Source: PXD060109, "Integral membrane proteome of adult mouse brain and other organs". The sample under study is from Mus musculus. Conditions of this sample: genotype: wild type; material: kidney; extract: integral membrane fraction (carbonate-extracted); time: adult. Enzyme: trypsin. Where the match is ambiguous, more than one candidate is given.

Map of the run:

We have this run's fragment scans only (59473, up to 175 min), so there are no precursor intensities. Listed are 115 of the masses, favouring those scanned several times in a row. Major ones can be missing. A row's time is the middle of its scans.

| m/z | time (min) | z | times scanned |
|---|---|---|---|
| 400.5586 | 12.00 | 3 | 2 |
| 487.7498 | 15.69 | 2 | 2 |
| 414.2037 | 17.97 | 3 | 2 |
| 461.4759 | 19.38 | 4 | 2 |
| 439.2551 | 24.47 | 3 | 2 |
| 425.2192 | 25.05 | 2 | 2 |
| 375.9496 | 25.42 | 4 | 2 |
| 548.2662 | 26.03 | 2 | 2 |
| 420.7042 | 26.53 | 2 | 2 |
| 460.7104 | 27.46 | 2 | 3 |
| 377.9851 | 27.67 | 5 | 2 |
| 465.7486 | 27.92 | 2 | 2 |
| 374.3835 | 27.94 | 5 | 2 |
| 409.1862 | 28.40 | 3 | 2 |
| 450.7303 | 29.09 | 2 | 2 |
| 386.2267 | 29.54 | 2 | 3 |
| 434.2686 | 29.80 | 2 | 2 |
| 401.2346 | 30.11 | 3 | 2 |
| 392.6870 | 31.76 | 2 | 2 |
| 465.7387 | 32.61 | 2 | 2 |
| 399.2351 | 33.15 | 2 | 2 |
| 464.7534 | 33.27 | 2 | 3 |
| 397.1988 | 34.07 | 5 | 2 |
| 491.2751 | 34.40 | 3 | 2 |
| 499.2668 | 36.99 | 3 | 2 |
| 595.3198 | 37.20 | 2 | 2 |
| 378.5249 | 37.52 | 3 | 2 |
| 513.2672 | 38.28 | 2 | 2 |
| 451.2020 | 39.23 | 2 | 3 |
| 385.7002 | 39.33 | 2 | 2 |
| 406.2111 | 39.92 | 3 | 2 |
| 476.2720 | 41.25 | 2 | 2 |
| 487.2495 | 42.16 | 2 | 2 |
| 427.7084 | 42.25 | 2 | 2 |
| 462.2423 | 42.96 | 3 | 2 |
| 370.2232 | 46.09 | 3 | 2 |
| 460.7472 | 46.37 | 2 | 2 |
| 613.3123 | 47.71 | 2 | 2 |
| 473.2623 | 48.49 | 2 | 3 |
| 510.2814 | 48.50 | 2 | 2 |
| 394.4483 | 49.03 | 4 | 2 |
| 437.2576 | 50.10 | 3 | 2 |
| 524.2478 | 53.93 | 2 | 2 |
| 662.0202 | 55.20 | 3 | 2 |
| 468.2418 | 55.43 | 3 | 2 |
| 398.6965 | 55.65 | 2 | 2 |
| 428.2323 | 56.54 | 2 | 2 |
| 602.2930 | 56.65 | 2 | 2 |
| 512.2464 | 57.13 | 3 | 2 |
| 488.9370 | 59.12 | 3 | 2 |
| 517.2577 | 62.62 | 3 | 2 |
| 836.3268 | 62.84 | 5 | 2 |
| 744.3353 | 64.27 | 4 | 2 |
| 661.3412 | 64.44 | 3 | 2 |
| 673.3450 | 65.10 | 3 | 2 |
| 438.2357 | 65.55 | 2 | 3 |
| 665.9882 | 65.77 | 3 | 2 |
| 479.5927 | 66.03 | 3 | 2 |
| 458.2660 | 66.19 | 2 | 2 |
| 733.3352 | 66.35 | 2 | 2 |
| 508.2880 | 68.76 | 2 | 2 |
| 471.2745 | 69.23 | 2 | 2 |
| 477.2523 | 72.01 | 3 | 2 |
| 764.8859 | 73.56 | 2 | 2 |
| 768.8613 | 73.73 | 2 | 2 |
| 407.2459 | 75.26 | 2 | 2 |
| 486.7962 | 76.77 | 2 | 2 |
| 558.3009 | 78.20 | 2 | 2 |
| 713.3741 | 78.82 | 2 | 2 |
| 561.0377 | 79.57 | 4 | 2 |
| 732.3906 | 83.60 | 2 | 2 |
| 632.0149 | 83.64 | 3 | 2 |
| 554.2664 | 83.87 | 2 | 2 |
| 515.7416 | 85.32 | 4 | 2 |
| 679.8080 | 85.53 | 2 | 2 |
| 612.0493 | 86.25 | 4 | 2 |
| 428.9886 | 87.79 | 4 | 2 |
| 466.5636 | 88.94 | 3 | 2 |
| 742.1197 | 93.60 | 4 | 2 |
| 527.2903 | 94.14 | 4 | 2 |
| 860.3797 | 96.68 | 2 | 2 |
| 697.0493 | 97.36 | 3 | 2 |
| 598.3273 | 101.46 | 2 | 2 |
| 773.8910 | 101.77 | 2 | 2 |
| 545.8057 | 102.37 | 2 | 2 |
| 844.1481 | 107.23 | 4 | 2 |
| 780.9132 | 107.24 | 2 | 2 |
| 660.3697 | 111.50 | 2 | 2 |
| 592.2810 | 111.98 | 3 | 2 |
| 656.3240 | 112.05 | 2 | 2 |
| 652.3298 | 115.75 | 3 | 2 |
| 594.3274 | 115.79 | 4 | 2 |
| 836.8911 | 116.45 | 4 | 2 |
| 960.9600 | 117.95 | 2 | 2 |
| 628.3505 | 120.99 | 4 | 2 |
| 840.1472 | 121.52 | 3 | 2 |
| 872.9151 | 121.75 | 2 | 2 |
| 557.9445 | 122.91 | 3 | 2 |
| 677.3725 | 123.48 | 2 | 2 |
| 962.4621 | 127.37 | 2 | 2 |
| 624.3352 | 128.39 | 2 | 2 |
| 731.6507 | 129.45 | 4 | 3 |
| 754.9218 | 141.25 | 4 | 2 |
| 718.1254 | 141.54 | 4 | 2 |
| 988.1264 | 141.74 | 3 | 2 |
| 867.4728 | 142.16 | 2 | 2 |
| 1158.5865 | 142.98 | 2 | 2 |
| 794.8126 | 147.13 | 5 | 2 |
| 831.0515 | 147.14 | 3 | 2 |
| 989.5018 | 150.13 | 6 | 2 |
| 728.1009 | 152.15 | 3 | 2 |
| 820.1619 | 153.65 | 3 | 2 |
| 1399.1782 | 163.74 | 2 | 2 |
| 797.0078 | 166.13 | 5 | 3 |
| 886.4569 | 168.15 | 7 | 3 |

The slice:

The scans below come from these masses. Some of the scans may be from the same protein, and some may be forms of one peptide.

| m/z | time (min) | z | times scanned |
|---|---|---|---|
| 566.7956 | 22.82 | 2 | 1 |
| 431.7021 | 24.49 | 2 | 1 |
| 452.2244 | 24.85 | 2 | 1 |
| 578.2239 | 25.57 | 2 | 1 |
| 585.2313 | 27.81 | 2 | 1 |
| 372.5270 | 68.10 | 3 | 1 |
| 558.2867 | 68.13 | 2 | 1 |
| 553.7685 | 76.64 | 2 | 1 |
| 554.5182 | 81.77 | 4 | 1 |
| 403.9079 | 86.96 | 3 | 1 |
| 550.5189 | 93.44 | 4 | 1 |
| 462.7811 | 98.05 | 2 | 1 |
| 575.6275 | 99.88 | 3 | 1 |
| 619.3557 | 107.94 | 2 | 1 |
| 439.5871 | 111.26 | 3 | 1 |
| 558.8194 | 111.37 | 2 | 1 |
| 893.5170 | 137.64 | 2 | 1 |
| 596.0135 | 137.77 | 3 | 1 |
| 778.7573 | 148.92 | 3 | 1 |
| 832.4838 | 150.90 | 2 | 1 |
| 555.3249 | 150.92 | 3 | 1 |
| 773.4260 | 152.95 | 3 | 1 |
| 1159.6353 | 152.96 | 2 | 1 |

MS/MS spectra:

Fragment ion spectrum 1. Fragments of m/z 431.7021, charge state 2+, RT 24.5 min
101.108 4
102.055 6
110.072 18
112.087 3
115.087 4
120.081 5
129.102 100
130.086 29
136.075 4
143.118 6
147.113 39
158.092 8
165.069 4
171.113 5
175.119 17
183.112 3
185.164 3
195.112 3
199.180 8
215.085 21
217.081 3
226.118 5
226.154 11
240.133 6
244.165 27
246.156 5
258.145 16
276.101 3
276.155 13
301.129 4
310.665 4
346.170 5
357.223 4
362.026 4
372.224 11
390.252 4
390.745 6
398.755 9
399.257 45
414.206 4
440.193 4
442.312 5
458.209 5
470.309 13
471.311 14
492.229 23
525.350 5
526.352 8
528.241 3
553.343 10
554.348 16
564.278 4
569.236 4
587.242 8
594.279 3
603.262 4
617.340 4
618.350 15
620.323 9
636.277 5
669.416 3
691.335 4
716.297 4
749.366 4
Top candidate: C(+39.99)VKSEEK [75%]
From: Solute carrier organic anion transporter family member 1A1 (Slco1a1, Q9QXZ6), if the peptide is right
Marked peaks:
- immonium K, 101.108
- immonium E, 102.055
- y1-H2O, 129.102
- y1-NH3, 130.086
- y1, 147.113
- a2, 215.085
- y2-H2O, 258.145
- y2, 276.155
- y5²⁺, 310.665
- b4-H2O, 440.193
- b4, 458.209
- y4, 492.229
- b5-H2O, 569.236
- b5, 587.242
- y5, 620.323
- b6, 716.297

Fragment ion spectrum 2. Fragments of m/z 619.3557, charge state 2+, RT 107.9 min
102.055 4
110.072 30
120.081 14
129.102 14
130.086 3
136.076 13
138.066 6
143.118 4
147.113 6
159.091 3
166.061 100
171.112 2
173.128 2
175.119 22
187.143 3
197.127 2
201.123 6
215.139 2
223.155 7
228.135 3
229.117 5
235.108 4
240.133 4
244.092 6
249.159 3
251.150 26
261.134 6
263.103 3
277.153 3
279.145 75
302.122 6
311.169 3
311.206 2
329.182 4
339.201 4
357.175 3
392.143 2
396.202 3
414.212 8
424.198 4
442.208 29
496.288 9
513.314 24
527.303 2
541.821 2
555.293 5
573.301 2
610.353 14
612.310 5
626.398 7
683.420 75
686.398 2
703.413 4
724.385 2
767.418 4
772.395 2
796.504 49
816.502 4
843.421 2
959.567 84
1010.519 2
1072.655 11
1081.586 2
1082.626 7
Top candidate: (+27.99)-HIYLGLPAAVR [85%]
From: Solute carrier organic anion transporter family member 1A1 (Slco1a1, Q9QXZ6)
Marked peaks:
- immonium H, 110.072
- immonium Y, 136.076
- a1, 138.066
- internal LG-CO, 143.118
- b1, 166.061
- internal LG, 171.112
- y1, 175.119
- internal PAA, 240.133
- internal IY-CO, 249.159
- a2, 251.150
- b2-H2O, 261.134
- internal IY, 277.153
- b2, 279.145
- internal GLPA, 339.201
- a3, 414.212
- b3-H2O, 424.198
- b3, 442.208
- y5-NH3, 496.288
- y5, 513.314
- b4, 555.293
- precursor-H2O²⁺, 610.353
- b5, 612.310
- y6, 626.398
- y7, 683.420
- y8, 796.504
- y9, 959.567
- y10, 1072.655

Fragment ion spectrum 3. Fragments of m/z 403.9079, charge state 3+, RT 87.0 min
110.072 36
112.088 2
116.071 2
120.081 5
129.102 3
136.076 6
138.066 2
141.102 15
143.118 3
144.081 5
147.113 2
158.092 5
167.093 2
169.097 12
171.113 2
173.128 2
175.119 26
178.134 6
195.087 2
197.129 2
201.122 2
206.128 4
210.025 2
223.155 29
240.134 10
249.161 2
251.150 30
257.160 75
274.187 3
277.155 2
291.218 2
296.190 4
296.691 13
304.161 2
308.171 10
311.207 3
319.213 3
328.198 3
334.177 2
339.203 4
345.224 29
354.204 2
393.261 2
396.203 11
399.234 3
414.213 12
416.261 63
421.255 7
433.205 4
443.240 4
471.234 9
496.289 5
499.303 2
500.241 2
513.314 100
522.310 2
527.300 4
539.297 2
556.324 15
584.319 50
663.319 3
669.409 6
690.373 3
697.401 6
Against scan 2, the neutral mass is about 27.99 Da lighter. Recurring here: that scan's y1 and y5. Shifted by that mass: that scan's b2 to 251.150, b3 to 414.213, b4 to 527.300, b5 to 584.319.
Top candidate: HIYLGLPAAVR [99%]
From: Solute carrier organic anion transporter family member 1A1 (Slco1a1, Q9QXZ6)
Marked peaks:
- immonium H, 110.072
- immonium R-NH3, 112.088
- immonium Y, 136.076
- internal PA-CO, 141.102
- internal LG-CO, 143.118
- y1-NH3, 158.092
- internal PA, 169.097
- internal LG, 171.113
- y1, 175.119
- a2, 223.155
- internal PAA, 240.134
- internal IY-CO, 249.161
- b2, 251.150
- y5²⁺, 257.160
- y2, 274.187
- internal IY, 277.155
- y3-NH3, 328.198
- internal YLG, 334.177
- internal GLPA, 339.203
- y3, 345.224
- b3-H2O, 396.203
- y4-NH3, 399.234
- b3, 414.213
- y4, 416.261
- y5-NH3, 496.289
- a4, 499.303
- y5, 513.314
- b4, 527.300
- a5, 556.324
- b5, 584.319
- a6, 669.409
- b6, 697.401

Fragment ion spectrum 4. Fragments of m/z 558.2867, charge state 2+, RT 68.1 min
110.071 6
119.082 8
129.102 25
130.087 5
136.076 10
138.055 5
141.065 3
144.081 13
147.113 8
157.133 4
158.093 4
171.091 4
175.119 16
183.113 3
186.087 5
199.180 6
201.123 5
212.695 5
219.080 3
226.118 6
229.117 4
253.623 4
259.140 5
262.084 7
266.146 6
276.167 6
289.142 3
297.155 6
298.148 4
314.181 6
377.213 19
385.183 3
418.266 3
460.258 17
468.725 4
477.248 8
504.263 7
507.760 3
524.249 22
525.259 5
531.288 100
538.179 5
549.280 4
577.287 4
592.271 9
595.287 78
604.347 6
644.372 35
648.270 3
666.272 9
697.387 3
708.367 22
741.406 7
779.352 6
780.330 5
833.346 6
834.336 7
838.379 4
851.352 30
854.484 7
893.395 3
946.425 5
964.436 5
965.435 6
Top candidate: TC(+57.02)LHWGTLK [90%]
From: Solute carrier organic anion transporter family member 1A1 (Slco1a1, Q9QXZ6) (or a close relative)
Marked peaks:
- immonium H, 110.071
- y1-H2O, 129.102
- y1-NH3, 130.087
- y1, 147.113
- y4-NH3²⁺, 201.123
- b2, 262.084
- y4, 418.266
- y8²⁺, 507.760
- precursor-H2O²⁺, 549.280
- y5, 604.347
- y6, 741.406
- b7-H2O, 838.379
- y7, 854.484

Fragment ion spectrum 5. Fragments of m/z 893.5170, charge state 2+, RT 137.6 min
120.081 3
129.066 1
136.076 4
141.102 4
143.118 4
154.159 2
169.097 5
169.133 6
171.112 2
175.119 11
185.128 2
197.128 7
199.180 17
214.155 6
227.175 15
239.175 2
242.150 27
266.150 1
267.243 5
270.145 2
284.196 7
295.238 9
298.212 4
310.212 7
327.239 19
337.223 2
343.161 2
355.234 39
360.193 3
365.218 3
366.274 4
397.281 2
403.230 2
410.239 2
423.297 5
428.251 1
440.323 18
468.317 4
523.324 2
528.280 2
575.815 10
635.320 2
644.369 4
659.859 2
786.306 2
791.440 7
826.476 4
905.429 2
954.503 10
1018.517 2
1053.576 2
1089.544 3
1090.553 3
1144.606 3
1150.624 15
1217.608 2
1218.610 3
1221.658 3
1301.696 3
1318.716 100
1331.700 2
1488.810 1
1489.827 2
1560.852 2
Top candidate: LLAGIPAPVYFGALIDR [99%]
From: Solute carrier organic anion transporter family member 1A1 (Slco1a1, Q9QXZ6)
Marked peaks:
- immonium F, 120.081
- internal AG, 129.066
- immonium Y, 136.076
- internal PA-CO, 141.102
- internal GI-CO, 143.118
- internal PA, 169.097
- internal PV-CO, 169.133
- internal GI, 171.112
- y1, 175.119
- internal LA, 185.128
- internal PV, 197.128
- a2, 199.180
- b2, 227.175
- internal LAG, 242.150
- internal PAP, 266.150
- b3, 298.212
- a4, 327.239
- b4-H2O, 337.223
- b4, 355.234
- internal PVY, 360.193
- internal PAPV, 365.218
- y3, 403.230
- a5, 440.323
- b5, 468.317
- internal PAPVY, 528.280
- y10²⁺, 575.815
- internal PVYFGA, 635.320
- y6, 644.369
- y12²⁺, 659.859
- y7, 791.440
- y8, 954.503
- y9, 1053.576
- y10, 1150.624
- y11, 1221.658
- y12-NH3, 1301.696
- y12, 1318.716
- y14, 1488.810

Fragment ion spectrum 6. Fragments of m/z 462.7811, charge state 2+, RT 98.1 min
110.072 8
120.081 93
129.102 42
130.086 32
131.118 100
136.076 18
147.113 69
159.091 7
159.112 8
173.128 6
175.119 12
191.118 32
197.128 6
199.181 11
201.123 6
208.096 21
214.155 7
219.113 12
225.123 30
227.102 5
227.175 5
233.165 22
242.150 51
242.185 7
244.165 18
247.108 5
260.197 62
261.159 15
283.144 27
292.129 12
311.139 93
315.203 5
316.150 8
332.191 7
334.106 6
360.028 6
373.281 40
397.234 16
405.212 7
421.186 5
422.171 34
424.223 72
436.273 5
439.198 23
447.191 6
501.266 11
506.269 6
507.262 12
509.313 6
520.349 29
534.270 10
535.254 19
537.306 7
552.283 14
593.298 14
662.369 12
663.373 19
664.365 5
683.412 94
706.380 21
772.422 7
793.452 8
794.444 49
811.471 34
Top candidate: LQYFLIK [98%]
From: Solute carrier organic anion transporter family member 1A1 (Slco1a1, Q9QXZ6) (or a close relative)
Marked peaks:
- immonium F, 120.081
- y1-H2O, 129.102
- y1-NH3, 130.086
- immonium Y, 136.076
- y1, 147.113
- internal LI-CO, 199.181
- a2, 214.155
- b2-NH3, 225.123
- internal LI, 227.175
- internal FL-CO, 233.165
- b2, 242.150
- y2-H2O, 242.185
- y2, 260.197
- internal FL, 261.159
- internal YF-CO, 283.144
- internal QY, 292.129
- internal YF, 311.139
- y3, 373.281
- b3, 405.212
- internal YFL, 424.223
- internal QYF, 439.198
- y4, 520.349
- b4-H2O, 534.270
- b4-NH3, 535.254
- internal YFLI, 537.306
- b4, 552.283
- y5, 683.412
- y6-NH3, 794.444
- y6, 811.471

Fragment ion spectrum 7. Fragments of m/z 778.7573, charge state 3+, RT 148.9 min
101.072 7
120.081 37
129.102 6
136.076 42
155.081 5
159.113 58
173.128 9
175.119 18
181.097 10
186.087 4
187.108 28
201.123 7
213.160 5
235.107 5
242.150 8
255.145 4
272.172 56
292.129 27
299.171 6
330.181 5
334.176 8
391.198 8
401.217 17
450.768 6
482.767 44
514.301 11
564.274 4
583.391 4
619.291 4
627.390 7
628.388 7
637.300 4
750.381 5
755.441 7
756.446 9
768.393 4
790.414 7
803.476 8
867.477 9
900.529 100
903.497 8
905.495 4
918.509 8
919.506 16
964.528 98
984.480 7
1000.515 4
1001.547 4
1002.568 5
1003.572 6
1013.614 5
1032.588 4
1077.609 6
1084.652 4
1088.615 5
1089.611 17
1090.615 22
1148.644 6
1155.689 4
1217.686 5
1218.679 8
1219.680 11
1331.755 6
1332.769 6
Top candidate: SVFSSFIFSLAAIPGYM(+15.99)VLLR [99%]
From: Solute carrier organic anion transporter family member 1A1 (Slco1a1, Q9QXZ6)
Marked peaks:
- immonium F, 120.081
- immonium Y, 136.076
- internal PG, 155.081
- a2, 159.113
- internal SL-CO, 173.128
- y1, 175.119
- b2, 187.108
- internal SL, 201.123
- internal VL, 213.160
- internal FS, 235.107
- b3, 334.176
- y8-CH4SO²⁺, 450.768
- y8²⁺, 482.767
- y5-CH4SO, 583.391
- b6-H2O, 637.300
- b7-H2O, 750.381
- b7, 768.393
- y7-CH4SO, 803.476
- y7, 867.477
- y8-CH4SO, 900.529
- y16-NH3²⁺, 905.495
- y8, 964.528
- b9-H2O, 984.480
- y9-CH4SO, 1013.614
- y9, 1077.609
- y10-CH4SO, 1084.652
- y10, 1148.644
- y11-CH4SO, 1155.689
- y11, 1219.680
- y12, 1332.769
Probable co-eluting peptide: YQVLLDGLVLQGLYQLLEPR, charge 3, m/z 777.44; its peaks: y2 272.172, b2 292.129, b3 391.198, y4 514.301, y6 755.441, y7 918.509, y9 1088.615

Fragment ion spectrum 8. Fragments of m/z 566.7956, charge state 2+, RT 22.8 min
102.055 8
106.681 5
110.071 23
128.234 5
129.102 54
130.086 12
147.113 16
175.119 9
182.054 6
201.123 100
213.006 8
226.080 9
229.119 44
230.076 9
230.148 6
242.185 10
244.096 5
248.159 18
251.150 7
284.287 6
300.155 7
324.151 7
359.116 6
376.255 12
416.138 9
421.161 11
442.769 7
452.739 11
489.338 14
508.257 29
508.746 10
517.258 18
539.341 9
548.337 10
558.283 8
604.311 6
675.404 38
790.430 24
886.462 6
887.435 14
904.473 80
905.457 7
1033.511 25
Top candidate: VENDGELKTK [99%]
From: Solute carrier organic anion transporter family member 1A1 (Slco1a1, Q9QXZ6) (or a close relative)
Marked peaks:
- immonium E, 102.055
- y1-H2O, 129.102
- y1-NH3, 130.086
- y1, 147.113
- a2, 201.123
- b2, 229.119
- internal ND, 230.076
- y2-H2O, 230.148
- internal LK, 242.185
- y2, 248.159
- internal GEL, 300.155
- internal END, 359.116
- y3, 376.255
- internal ENDG, 416.138
- y8²⁺, 452.739
- y4, 489.338
- y9-H2O²⁺, 508.257
- y9-NH3²⁺, 508.746
- y9²⁺, 517.258
- precursor-NH3²⁺, 558.283
- y6, 675.404
- y7, 790.430
- y8-H2O, 886.462
- y8-NH3, 887.435
- y8, 904.473
- y9, 1033.511

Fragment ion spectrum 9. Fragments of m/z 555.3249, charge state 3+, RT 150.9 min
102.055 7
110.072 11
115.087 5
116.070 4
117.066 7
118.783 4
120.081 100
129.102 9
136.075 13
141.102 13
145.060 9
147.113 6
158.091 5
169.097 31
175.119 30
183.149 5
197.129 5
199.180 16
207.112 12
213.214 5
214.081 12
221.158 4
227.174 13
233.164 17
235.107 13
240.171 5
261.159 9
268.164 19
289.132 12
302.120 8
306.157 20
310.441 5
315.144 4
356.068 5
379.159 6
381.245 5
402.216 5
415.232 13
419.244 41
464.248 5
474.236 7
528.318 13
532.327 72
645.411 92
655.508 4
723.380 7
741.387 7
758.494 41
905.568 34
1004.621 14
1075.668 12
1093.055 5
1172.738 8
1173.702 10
Top candidate: GSSFLPAVFILILMR [99%]
From: Solute carrier organic anion transporter family member 1A1 (Slco1a1, Q9QXZ6)
Marked peaks:
- a2, 117.066
- immonium F, 120.081
- internal PA-CO, 141.102
- b2, 145.060
- y1-NH3, 158.091
- internal PA, 169.097
- y1, 175.119
- internal IL-CO, 199.180
- internal SF-CO, 207.112
- b3-H2O, 214.081
- internal IL, 227.174
- internal FL-CO, 233.164
- internal SF, 235.107
- internal FL, 261.159
- internal PAV, 268.164
- y2-NH3, 289.132
- y2, 306.157
- b4, 379.159
- y3-NH3, 402.216
- internal PAVF, 415.232
- y3, 419.244
- b5-H2O, 474.236
- internal PAVFI, 528.318
- y4, 532.327
- y5, 645.411
- b8-H2O, 741.387
- y6, 758.494
- y7, 905.568
- y8, 1004.621
- y9, 1075.668
- y10, 1172.738

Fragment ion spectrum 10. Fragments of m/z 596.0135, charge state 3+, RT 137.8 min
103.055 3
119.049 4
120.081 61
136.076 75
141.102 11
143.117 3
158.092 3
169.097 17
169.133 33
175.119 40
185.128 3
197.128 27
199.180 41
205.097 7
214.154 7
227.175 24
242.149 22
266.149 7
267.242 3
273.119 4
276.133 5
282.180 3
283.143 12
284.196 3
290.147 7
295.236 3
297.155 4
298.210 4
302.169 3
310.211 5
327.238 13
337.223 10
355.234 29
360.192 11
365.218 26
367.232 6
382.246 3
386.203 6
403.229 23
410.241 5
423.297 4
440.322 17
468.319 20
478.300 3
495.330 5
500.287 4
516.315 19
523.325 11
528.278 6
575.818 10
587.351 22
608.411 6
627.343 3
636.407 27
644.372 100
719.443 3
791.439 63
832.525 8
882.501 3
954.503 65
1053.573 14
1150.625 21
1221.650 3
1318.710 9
The same neutral mass as scan 5, at another charge and at about the same time. Shared peaks include that scan's y6, y7, y8, y9, y10, y10²⁺, y11 and y12.
Top candidate: LLAGIPAPVYFGALIDR [99%]
From: Solute carrier organic anion transporter family member 1A1 (Slco1a1, Q9QXZ6)
Marked peaks:
- immonium F, 120.081
- immonium Y, 136.076
- internal PA-CO, 141.102
- y1-NH3, 158.092
- internal PA, 169.097
- internal PV-CO, 169.133
- y1, 175.119
- internal LA, 185.128
- internal PV, 197.128
- a2, 199.180
- internal FG, 205.097
- b2, 227.175
- internal LAG, 242.149
- internal PAP, 266.149
- y2-NH3, 273.119
- internal FGA, 276.133
- internal IPA, 282.180
- y2, 290.147
- b3, 298.210
- a4, 327.238
- b4-H2O, 337.223
- b4, 355.234
- internal PVY, 360.192
- internal PAPV, 365.218
- y3-NH3, 386.203
- y3, 403.229
- a5, 440.322
- b5, 468.319
- y4, 516.315
- internal PAPVY, 528.278
- y10²⁺, 575.818
- y5, 587.351
- a7, 608.411
- y6-NH3, 627.343
- b7, 636.407
- y6, 644.372
- y7, 791.439
- b9, 832.525
- y8, 954.503
- y9, 1053.573
- y10, 1150.625
- y11, 1221.650
- y12, 1318.710

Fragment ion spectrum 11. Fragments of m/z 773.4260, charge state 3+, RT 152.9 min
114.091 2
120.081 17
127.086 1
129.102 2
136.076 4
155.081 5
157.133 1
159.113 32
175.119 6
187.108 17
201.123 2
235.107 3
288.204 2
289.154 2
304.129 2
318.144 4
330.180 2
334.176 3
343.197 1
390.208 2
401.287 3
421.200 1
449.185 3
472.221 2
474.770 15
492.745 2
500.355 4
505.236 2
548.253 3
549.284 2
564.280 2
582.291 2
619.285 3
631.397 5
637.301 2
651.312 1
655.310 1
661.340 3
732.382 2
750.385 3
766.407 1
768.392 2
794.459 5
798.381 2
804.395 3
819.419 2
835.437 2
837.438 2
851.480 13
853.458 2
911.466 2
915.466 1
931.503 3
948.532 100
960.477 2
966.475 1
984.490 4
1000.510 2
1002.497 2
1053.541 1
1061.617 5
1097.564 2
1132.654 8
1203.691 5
Compared with scan 7, this peptide measures about 15.99 Da lighter. Recurring here: that scan's b2, b3, b7 and y1. Shifted by that mass, divided by the ion's charge: that scan's y7 to 851.480, y8 to 948.532, y8²⁺ to 474.770, y9 to 1061.617, y10 to 1132.654.
Top candidate: SVFSSFIFSLAAIPGYMVLLR [99%]
From: Solute carrier organic anion transporter family member 1A1 (Slco1a1, Q9QXZ6)
Marked peaks:
- immonium F, 120.081
- internal PG-CO, 127.086
- immonium Y, 136.076
- internal PG, 155.081
- a2, 159.113
- y1, 175.119
- b2, 187.108
- internal SL, 201.123
- internal FS, 235.107
- y2, 288.204
- internal PGY, 318.144
- b3, 334.176
- internal SLAA, 343.197
- y3, 401.287
- internal PGYM, 449.185
- y8²⁺, 474.770
- y4, 500.355
- internal PGYMV, 548.253
- y5, 631.397
- b6-H2O, 637.301
- b6, 655.310
- internal PGYMVL, 661.340
- b7-H2O, 750.385
- b7, 768.392
- y6, 794.459
- y7, 851.480
- b8, 915.466
- y8-NH3, 931.503
- y8, 948.532
- b9-H2O, 984.490
- b9, 1002.497
- y9, 1061.617
- b10-H2O, 1097.564
- y10, 1132.654
- y11, 1203.691

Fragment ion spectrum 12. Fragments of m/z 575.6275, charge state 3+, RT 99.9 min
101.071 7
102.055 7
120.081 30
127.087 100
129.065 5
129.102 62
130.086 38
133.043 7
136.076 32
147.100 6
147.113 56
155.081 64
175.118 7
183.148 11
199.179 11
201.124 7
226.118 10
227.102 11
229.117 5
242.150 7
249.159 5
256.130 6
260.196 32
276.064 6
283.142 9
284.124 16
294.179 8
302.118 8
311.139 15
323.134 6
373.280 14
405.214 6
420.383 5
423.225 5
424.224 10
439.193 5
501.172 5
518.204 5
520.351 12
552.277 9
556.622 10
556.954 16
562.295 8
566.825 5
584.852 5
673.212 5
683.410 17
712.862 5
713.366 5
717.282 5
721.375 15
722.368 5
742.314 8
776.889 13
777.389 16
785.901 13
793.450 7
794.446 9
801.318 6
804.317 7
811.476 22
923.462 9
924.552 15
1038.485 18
Relative to scan 6, this peptide measures about 800.31 Da heavier. The peaks in common include scan 6's y1, y2, y3, y4, y5 and y6.
Top candidate: GPEC(+57.02)DNKLQYFLIK [99%]
From: Solute carrier organic anion transporter family member 1A1 (Slco1a1, Q9QXZ6)
Marked peaks:
- immonium Q, 101.071
- immonium E, 102.055
- immonium F, 120.081
- a2, 127.087
- y1-H2O, 129.102
- y1-NH3, 130.086
- immonium C(cam), 133.043
- immonium Y, 136.076
- y1, 147.113
- b2, 155.081
- internal PE, 227.102
- internal LQ, 242.150
- a3, 256.130
- y2, 260.196
- internal C(+57.02)D, 276.064
- internal YF-CO, 283.142
- b3, 284.124
- internal YF, 311.139
- y3, 373.280
- internal LQY, 405.214
- internal YFL, 424.224
- internal C(+57.02)DNK, 518.204
- y4, 520.351
- internal LQYF, 552.277
- y13³⁺, 556.622
- y13³⁺ isotope, 556.954
- y5, 683.410
- y11-NH3²⁺, 712.862
- y11-NH3²⁺ isotope, 713.366
- y11²⁺, 721.375
- y12-H2O²⁺, 776.889
- y12-NH3²⁺, 777.389
- y12²⁺, 785.901
- y6-NH3, 794.446
- b7, 801.318
- y6, 811.476
- y7, 924.552

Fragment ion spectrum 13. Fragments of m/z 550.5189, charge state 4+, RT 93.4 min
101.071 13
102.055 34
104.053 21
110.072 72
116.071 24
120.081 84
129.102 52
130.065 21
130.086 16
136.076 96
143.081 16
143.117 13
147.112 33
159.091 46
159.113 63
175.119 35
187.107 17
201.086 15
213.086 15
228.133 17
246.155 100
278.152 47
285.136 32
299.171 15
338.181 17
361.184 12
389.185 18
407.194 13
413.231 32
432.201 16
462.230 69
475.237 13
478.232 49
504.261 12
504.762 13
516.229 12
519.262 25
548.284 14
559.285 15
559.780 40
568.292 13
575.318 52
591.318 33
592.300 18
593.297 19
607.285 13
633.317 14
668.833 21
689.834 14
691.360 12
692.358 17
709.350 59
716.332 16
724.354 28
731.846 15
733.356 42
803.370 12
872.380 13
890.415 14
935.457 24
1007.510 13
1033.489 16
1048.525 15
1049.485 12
Top candidate: KFHFPGDIHSPDTELAEMK [90%]
From: Solute carrier organic anion transporter family member 1A1 (Slco1a1, Q9QXZ6)
Marked peaks:
- immonium E, 102.055
- immonium M, 104.053
- immonium H, 110.072
- immonium F, 120.081
- y1-H2O, 129.102
- y1-NH3, 130.086
- y1, 147.112
- y2, 278.152
- internal IHS, 338.181
- y3-H2O, 389.185
- y3, 407.194
- b3, 413.231
- internal FHF, 432.201
- y4, 478.232
- y5, 591.318
- internal PGDIHS, 607.285
- b12²⁺, 689.834
- b13-NH3²⁺, 731.846
- y9, 1033.489

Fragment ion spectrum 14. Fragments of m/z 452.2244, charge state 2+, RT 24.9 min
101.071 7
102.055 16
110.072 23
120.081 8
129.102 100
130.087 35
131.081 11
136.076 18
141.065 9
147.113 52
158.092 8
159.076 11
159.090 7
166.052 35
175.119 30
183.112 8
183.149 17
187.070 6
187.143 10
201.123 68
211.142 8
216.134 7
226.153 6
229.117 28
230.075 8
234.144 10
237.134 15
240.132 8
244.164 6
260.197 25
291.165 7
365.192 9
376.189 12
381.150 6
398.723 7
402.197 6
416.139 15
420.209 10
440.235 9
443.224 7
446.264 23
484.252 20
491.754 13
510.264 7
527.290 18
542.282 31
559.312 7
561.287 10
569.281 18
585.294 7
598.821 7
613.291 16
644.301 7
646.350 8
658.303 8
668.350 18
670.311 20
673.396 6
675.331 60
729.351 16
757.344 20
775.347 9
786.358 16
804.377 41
Against scan 8, this peptide measures about 229.14 Da lighter. The peaks in common include scan 8's b2 and y1. Shifted by that mass: that scan's y4 to 260.197 (y2 here), y6 to 446.264 (y4 here), y7 to 561.287 (y5 here), y8 to 675.331 (y6 here), y9 to 804.377 (y7 here).
Top candidate: VENDGELK [99%]
From: Solute carrier organic anion transporter family member 1A1 (Slco1a1, Q9QXZ6) (or a close relative)
Marked peaks:
- immonium E, 102.055
- y1-H2O, 129.102
- y1-NH3, 130.087
- y1, 147.113
- a2, 201.123
- b2, 229.117
- y2, 260.197
- internal ENDG, 416.139
- precursor-H2O²⁺, 443.224
- y4, 446.264
- y5, 561.287
- y6-NH3, 658.303
- y6, 675.331
- b7, 757.344
- y7-H2O, 786.358
- y7, 804.377

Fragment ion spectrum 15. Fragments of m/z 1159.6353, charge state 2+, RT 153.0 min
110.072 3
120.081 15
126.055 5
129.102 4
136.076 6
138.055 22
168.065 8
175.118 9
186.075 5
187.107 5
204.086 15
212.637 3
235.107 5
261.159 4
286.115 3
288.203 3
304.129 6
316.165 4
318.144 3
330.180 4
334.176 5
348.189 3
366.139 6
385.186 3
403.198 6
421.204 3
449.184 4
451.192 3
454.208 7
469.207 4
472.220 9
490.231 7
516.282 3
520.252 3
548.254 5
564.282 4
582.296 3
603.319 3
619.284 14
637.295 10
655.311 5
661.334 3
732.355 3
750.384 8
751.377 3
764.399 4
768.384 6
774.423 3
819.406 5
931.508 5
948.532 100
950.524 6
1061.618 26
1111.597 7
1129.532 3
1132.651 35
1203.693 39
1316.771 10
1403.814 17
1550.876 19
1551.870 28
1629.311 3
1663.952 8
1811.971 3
The same neutral mass as scan 11, in a different charge state and at about the same time. Recurring here: scan 11's b6, b7, y1, y2, y8, y9, y10 and y11.
Top candidate: SVFSSFIFSLAAIPGYMVLLR [99%]
From: Solute carrier organic anion transporter family member 1A1 (Slco1a1, Q9QXZ6)
Marked peaks:
- immonium F, 120.081
- immonium Y, 136.076
- y1, 175.118
- b2, 187.107
- internal FS, 235.107
- internal FI, 261.159
- y2, 288.203
- b3-H2O, 316.165
- internal PGY, 318.144
- internal SFI-H2O, 330.180
- b3, 334.176
- internal SFI, 348.189
- b4-H2O, 403.198
- b4, 421.204
- internal PGYM, 449.184
- internal FSSF, 469.207
- b5-H2O, 490.231
- internal PGYMV, 548.254
- b6-H2O, 637.295
- b6, 655.311
- internal PGYMVL, 661.334
- b7-H2O, 750.384
- b7, 768.384
- y8-NH3, 931.508
- y8, 948.532
- y9, 1061.618
- y10, 1132.651
- y11, 1203.693
- y12, 1316.771
- y13, 1403.814
- y14, 1550.876
- y14 isotope, 1551.870
- y15, 1663.952

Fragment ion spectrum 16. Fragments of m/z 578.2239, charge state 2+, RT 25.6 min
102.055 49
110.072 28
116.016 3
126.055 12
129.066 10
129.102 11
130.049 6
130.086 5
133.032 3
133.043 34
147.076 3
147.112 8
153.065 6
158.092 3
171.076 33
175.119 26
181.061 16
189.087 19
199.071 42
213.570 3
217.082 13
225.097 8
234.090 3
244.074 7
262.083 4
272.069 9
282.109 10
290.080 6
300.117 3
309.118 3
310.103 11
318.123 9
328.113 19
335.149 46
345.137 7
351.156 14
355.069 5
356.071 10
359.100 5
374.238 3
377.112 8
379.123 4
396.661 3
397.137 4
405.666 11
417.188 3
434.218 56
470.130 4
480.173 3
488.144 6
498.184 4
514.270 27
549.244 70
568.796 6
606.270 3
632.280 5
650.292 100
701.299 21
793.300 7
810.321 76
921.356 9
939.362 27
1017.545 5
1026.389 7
Top candidate: ESEC(+57.02)TDVC(+57.02)R [99%]
From: Solute carrier organic anion transporter family member 1A1 (Slco1a1, Q9QXZ6)
Marked peaks:
- a1, 102.055
- immonium C(cam), 133.043
- y1-NH3, 158.092
- y1, 175.119
- a2, 189.087
- b2-H2O, 199.071
- b2, 217.082
- internal C(+57.02)T-CO, 234.090
- internal C(+57.02)T-H2O, 244.074
- internal C(+57.02)T, 262.083
- internal EC(+57.02)-H2O, 272.069
- internal EC(+57.02), 290.080
- y2-NH3, 318.123
- b3-H2O, 328.113
- y2, 335.149
- internal SEC(+57.02)-H2O, 359.100
- internal SEC(+57.02), 377.112
- y6-H2O²⁺, 396.661
- y6²⁺, 405.666
- y3-NH3, 417.188
- y3, 434.218
- b4-H2O, 488.144
- y4, 549.244
- y5-H2O, 632.280
- y5, 650.292
- y6-NH3, 793.300
- y6, 810.321
- y7-H2O, 921.356
- y7, 939.362
- y8, 1026.389

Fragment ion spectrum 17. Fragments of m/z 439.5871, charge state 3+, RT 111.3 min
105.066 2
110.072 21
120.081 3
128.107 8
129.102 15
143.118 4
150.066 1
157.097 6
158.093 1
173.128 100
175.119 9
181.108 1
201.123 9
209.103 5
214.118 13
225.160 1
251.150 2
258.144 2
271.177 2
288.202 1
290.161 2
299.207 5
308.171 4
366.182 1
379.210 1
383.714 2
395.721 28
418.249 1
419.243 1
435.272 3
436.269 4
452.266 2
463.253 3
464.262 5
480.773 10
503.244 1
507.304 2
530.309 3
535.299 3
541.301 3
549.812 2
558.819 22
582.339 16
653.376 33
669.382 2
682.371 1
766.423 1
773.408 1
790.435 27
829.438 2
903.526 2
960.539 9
Top candidate: SIGVGLHAFFIR [99%]
From: Solute carrier organic anion transporter family member 1A1 (Slco1a1, Q9QXZ6)
Marked peaks:
- immonium H, 110.072
- immonium F, 120.081
- internal GV-CO, 129.102
- internal GV, 157.097
- y1-NH3, 158.093
- a2, 173.128
- y1, 175.119
- internal HA-CO, 181.108
- b2, 201.123
- internal HA, 209.103
- internal GVG, 214.118
- internal LH, 251.150
- b3, 258.144
- y2-NH3, 271.177
- y2, 288.202
- internal GLH, 308.171
- internal AFF, 366.182
- internal GLHA, 379.210
- y6²⁺, 395.721
- y3, 435.272
- y7²⁺, 452.266
- y8²⁺, 480.773
- y9²⁺, 530.309
- y10²⁺, 558.819
- y4, 582.339
- y5, 653.376
- y6-NH3, 773.408
- y6, 790.435
- y7, 903.526
- y8, 960.539

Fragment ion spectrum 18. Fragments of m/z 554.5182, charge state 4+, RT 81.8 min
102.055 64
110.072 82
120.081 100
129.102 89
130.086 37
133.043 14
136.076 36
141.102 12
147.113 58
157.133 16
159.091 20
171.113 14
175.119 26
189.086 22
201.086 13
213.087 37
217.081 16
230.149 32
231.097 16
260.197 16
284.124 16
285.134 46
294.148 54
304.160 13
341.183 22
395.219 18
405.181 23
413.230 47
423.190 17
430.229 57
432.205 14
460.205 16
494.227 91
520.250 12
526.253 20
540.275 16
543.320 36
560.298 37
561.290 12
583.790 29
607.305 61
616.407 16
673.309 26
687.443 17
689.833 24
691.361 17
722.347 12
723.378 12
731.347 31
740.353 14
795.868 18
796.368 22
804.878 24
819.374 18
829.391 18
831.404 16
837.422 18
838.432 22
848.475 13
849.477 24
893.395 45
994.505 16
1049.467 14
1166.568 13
Against scan 13, this peptide measures about 16.00 Da heavier. Recurring here: that scan's b3, b12²⁺ and y1. Moved by the same mass: that scan's y2 to 294.148, y3 to 423.190, y4 to 494.227, y5 to 607.305.
Top candidate: KFHFPGDIHSPDTELAEM(+15.99)K [99%]
From: Solute carrier organic anion transporter family member 1A1 (Slco1a1, Q9QXZ6)
Marked peaks:
- immonium E, 102.055
- immonium H, 110.072
- immonium F, 120.081
- y1-H2O, 129.102
- y1-NH3, 130.086
- y1, 147.113
- internal DT-CO, 189.086
- internal AE, 201.086
- internal PD, 213.087
- internal DT, 217.081
- y2-CH4SO, 230.149
- internal TE, 231.097
- internal FH, 285.134
- y2, 294.148
- y5²⁺, 304.160
- b3-H2O, 395.219
- y3-H2O, 405.181
- b3, 413.230
- y3, 423.190
- y4-CH4SO, 430.229
- internal FHF, 432.205
- y4, 494.227
- internal PGDIH, 520.250
- b9²⁺, 540.275
- b4, 560.298
- b10²⁺, 583.790
- y5, 607.305
- b12²⁺, 689.833
- b13-H2O²⁺, 731.347
- b13²⁺, 740.353
- b14-H2O²⁺, 795.868
- b14-NH3²⁺, 796.368
- b14²⁺, 804.878
- y15-H2O²⁺, 819.374
- b7, 829.391
- y16-NH3²⁺, 893.395
- b10, 1166.568

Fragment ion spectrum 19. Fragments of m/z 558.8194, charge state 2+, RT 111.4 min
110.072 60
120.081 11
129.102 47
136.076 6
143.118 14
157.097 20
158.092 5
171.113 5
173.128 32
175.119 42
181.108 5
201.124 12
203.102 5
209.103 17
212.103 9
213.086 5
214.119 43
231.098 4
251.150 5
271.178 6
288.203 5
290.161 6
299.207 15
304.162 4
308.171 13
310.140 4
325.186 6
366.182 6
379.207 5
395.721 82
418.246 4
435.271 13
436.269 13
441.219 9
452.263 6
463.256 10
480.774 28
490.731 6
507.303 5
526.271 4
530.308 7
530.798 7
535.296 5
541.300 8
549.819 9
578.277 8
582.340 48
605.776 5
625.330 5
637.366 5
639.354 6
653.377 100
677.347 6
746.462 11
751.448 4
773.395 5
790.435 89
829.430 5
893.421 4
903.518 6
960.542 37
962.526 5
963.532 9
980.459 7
Relative to scan 17, the neutral mass is about 200.12 Da lighter. The peaks in common include scan 17's y5, y6, y6²⁺, y7, y7²⁺, y8, y8²⁺ and y9²⁺.
Top candidate: GVGLHAFFIR [99%]
From: Solute carrier organic anion transporter family member 1A1 (Slco1a1, Q9QXZ6)
Marked peaks:
- immonium H, 110.072
- immonium F, 120.081
- a2, 129.102
- internal GL-CO, 143.118
- b2, 157.097
- y1-NH3, 158.092
- internal GL, 171.113
- y1, 175.119
- internal HA-CO, 181.108
- internal HA, 209.103
- b3, 214.119
- internal LH, 251.150
- y2-NH3, 271.178
- y2, 288.203
- internal GLH, 308.171
- internal AFF, 366.182
- internal GLHA, 379.207
- y6²⁺, 395.721
- y3-NH3, 418.246
- y3, 435.271
- y7²⁺, 452.263
- y8²⁺, 480.774
- a6, 507.303
- y9²⁺, 530.308
- b6, 535.296
- precursor-H2O²⁺, 549.819
- y4, 582.340
- y5, 653.377
- y6, 790.435
- b8, 829.430
- y7, 903.518
- y8, 960.542

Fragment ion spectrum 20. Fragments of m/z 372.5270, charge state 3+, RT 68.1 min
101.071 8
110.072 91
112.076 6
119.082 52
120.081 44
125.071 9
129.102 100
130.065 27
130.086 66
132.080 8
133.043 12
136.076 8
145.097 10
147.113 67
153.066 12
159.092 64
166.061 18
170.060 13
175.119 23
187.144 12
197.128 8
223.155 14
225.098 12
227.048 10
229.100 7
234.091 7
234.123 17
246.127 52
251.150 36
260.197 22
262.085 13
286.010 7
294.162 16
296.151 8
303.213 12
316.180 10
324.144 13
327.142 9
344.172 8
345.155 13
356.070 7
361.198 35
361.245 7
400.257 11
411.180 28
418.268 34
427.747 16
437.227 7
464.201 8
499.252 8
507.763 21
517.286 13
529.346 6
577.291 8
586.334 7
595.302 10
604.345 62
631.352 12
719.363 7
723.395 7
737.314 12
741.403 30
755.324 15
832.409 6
Same neutral mass as scan 4, at another charge and at about the same time. Recurring here: that scan's b2, y1, y4, y5, y6 and y8²⁺.
Top candidate: TC(+57.02)LHWGTLK [99%]
From: Solute carrier organic anion transporter family member 1A1 (Slco1a1, Q9QXZ6) (or a close relative)
Marked peaks:
- immonium H, 110.072
- y1-H2O, 129.102
- y1-NH3, 130.086
- immonium C(cam), 133.043
- y1, 147.113
- immonium W, 159.092
- internal LH-CO, 223.155
- a2, 234.091
- internal LH, 251.150
- y2, 260.197
- b2, 262.085
- y5-NH3²⁺, 294.162
- internal HW-CO, 296.151
- internal HW, 324.144
- internal WGT-H2O, 327.142
- internal WGT, 345.155
- y3, 361.245
- y4-H2O, 400.257
- internal C(+57.02)LH, 411.180
- y4, 418.268
- y7²⁺, 427.747
- internal LHW, 437.227
- y8-NH3²⁺, 499.252
- y8²⁺, 507.763
- y5-H2O, 586.334
- y5, 604.345
- y6-H2O, 723.395
- b6-H2O, 737.314
- y6, 741.403
- b6, 755.324

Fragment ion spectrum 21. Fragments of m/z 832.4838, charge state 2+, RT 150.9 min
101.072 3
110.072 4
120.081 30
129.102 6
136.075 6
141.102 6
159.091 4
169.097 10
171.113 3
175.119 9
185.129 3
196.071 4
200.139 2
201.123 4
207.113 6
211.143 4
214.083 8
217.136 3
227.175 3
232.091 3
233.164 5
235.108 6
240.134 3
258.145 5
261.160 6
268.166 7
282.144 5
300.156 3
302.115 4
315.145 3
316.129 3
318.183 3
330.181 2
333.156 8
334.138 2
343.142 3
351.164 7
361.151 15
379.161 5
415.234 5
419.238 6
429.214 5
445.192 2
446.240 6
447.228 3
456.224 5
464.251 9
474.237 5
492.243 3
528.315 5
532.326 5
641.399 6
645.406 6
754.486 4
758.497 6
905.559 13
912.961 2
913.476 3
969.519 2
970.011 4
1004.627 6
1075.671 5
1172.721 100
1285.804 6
The same neutral mass as scan 9, in a different charge state and at about the same time. Shared peaks include scan 9's y3, y4, y5, y6, y7, y8, y9 and y10.
Top candidate: GSSFLPAVFILILMR [99%]
From: Solute carrier organic anion transporter family member 1A1 (Slco1a1, Q9QXZ6)
Marked peaks:
- immonium F, 120.081
- internal PA-CO, 141.102
- internal PA, 169.097
- internal AV, 171.113
- y1, 175.119
- internal SF-CO, 207.113
- internal LP, 211.143
- b3-H2O, 214.083
- internal IL, 227.175
- b3, 232.091
- internal FL-CO, 233.164
- internal SF, 235.108
- internal FL, 261.160
- internal PAV, 268.166
- internal AVF, 318.183
- a4, 351.164
- b4-H2O, 361.151
- b4, 379.161
- internal PAVF, 415.234
- y3, 419.238
- a5, 464.251
- b5-H2O, 474.237
- b5, 492.243
- internal PAVFI, 528.315
- y4, 532.326
- internal PAVFIL, 641.399
- y5, 645.406
- y6, 758.497
- y7, 905.559
- y8, 1004.627
- y9, 1075.671
- y10, 1172.721
- y11, 1285.804

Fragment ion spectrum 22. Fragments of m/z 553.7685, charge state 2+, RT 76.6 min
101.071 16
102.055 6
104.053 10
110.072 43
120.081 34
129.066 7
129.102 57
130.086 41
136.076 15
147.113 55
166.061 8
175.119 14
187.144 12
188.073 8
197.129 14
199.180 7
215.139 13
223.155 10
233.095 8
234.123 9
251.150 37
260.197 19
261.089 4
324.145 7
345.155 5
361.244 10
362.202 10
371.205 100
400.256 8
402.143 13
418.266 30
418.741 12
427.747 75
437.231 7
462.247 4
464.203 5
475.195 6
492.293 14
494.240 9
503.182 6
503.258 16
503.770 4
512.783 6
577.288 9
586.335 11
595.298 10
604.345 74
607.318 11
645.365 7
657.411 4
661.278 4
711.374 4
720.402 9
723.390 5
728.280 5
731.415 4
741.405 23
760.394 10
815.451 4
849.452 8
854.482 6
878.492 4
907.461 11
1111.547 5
Relative to scan 4, this peptide measures about 9.04 Da lighter. Shared peaks include scan 4's y1, y4, y5, y6 and y7.
Top candidate: TC(+47.98)LHWGTLK [90%]
From: Solute carrier organic anion transporter family member 1A1 (Slco1a1, Q9QXZ6) (or a close relative)
Marked peaks:
- immonium H, 110.072
- y1-H2O, 129.102
- y1-NH3, 130.086
- y1, 147.113
- internal TL-CO, 187.144
- internal TL-H2O, 197.129
- internal TL, 215.139
- internal LH-CO, 223.155
- internal LH, 251.150
- y2, 260.197
- internal HW, 324.145
- internal WGT, 345.155
- y3, 361.244
- y6-H2O²⁺, 362.202
- y6²⁺, 371.205
- y4-H2O, 400.256
- internal C(+47.98)LH, 402.143
- y4, 418.266
- y7-H2O²⁺, 418.741
- y7²⁺, 427.747
- internal LHW, 437.231
- y8-H2O²⁺, 494.240
- y5-H2O, 586.335
- y5, 604.345
- y6-H2O, 723.390
- b6-H2O, 728.280
- y6, 741.405
- y7, 854.482

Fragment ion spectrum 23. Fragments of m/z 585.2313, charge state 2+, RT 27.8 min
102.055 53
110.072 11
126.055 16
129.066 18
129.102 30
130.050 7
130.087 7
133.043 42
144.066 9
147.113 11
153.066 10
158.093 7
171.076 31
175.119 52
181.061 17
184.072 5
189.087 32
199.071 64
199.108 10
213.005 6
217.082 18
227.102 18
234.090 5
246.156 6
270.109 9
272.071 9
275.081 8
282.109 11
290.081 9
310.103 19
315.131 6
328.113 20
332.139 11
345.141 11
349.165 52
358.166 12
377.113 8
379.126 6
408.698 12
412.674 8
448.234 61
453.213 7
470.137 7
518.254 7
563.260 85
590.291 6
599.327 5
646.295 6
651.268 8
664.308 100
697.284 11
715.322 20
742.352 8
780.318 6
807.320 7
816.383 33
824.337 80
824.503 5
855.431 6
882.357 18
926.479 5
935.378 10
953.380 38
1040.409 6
Compared with scan 16, the neutral mass is about 14.01 Da heavier. The peaks in common include scan 16's b2 and y1. Moved by the same mass: that scan's y2 to 349.165, y3 to 448.234, y4 to 563.260, y5 to 664.308, y6 to 824.337.
Top candidate: ESEC(+57.02)TDVC(+71.04)R [75%]
From: Solute carrier organic anion transporter family member 1A1 (Slco1a1, Q9QXZ6), if the peptide is right
Marked peaks:
- a1, 102.055
- immonium C(cam), 133.043
- y1-NH3, 158.093
- y1, 175.119
- a2, 189.087
- b2-H2O, 199.071
- b2, 217.082
- internal EC(+57.02)-H2O, 272.071
- internal EC(+57.02), 290.081
- b3-H2O, 328.113
- y2-NH3, 332.139
- y2, 349.165
- internal SEC(+57.02), 377.113
- y6²⁺, 412.674
- y3, 448.234
- y4, 563.260
- y5-H2O, 646.295
- y5, 664.308
- y6, 824.337
- y7-H2O, 935.378
- y7, 953.380
- y8, 1040.409

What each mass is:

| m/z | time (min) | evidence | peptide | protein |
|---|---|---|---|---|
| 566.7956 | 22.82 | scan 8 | VENDGELKTK | Slco1a1 (or a close relative) |
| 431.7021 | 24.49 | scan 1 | C(+39.99)VKSEEK (uncertain) | Slco1a1, if the peptide is right |
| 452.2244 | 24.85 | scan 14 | VENDGELK | Slco1a1 (or a close relative) |
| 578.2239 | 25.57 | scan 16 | ESEC(+57.02)TDVC(+57.02)R | Slco1a1 |
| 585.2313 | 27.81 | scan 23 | ESEC(+57.02)TDVC(+71.04)R (uncertain) | Slco1a1, if the peptide is right |
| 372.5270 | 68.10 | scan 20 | TC(+57.02)LHWGTLK | Slco1a1 (or a close relative) |
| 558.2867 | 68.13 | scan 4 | TC(+57.02)LHWGTLK | Slco1a1 (or a close relative) |
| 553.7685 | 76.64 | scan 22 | TC(+47.98)LHWGTLK | Slco1a1 (or a close relative) |
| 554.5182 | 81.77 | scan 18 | KFHFPGDIHSPDTELAEM(+15.99)K | Slco1a1 |
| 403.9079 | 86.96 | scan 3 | HIYLGLPAAVR | Slco1a1 |
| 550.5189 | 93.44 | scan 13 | KFHFPGDIHSPDTELAEMK | Slco1a1 |
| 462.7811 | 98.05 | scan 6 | LQYFLIK | Slco1a1 (or a close relative) |
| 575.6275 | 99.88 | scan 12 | GPEC(+57.02)DNKLQYFLIK | Slco1a1 |
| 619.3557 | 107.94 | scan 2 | (+27.99)-HIYLGLPAAVR | Slco1a1 |
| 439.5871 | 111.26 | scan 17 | SIGVGLHAFFIR | Slco1a1 |
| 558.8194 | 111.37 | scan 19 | GVGLHAFFIR | Slco1a1 |
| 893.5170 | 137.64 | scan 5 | LLAGIPAPVYFGALIDR | Slco1a1 |
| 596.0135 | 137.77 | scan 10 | LLAGIPAPVYFGALIDR | Slco1a1 |
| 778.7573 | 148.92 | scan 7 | SVFSSFIFSLAAIPGYM(+15.99)VLLR | Slco1a1 |
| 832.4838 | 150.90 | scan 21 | GSSFLPAVFILILMR | Slco1a1 |
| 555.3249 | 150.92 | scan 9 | GSSFLPAVFILILMR | Slco1a1 |
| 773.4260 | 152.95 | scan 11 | SVFSSFIFSLAAIPGYMVLLR | Slco1a1 |
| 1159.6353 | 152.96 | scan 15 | SVFSSFIFSLAAIPGYMVLLR | Slco1a1 |

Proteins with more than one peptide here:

- Scans 2, 3, 4, 5, 6, 7, 8, 9, 10, 11, 12, 13, 14, 15, 16, 17, 18, 19, 20, 21 and 22: 13 peptides of Solute carrier organic anion transporter family member 1A1 (Slco1a1, Q9QXZ6). These scans cover residues 503-537, 545-582, 599-643, 648-656 and 660-669 of its 670 residues. 4 of the peptides could also come from a close relative. Scans 1 and 23 may belong here too.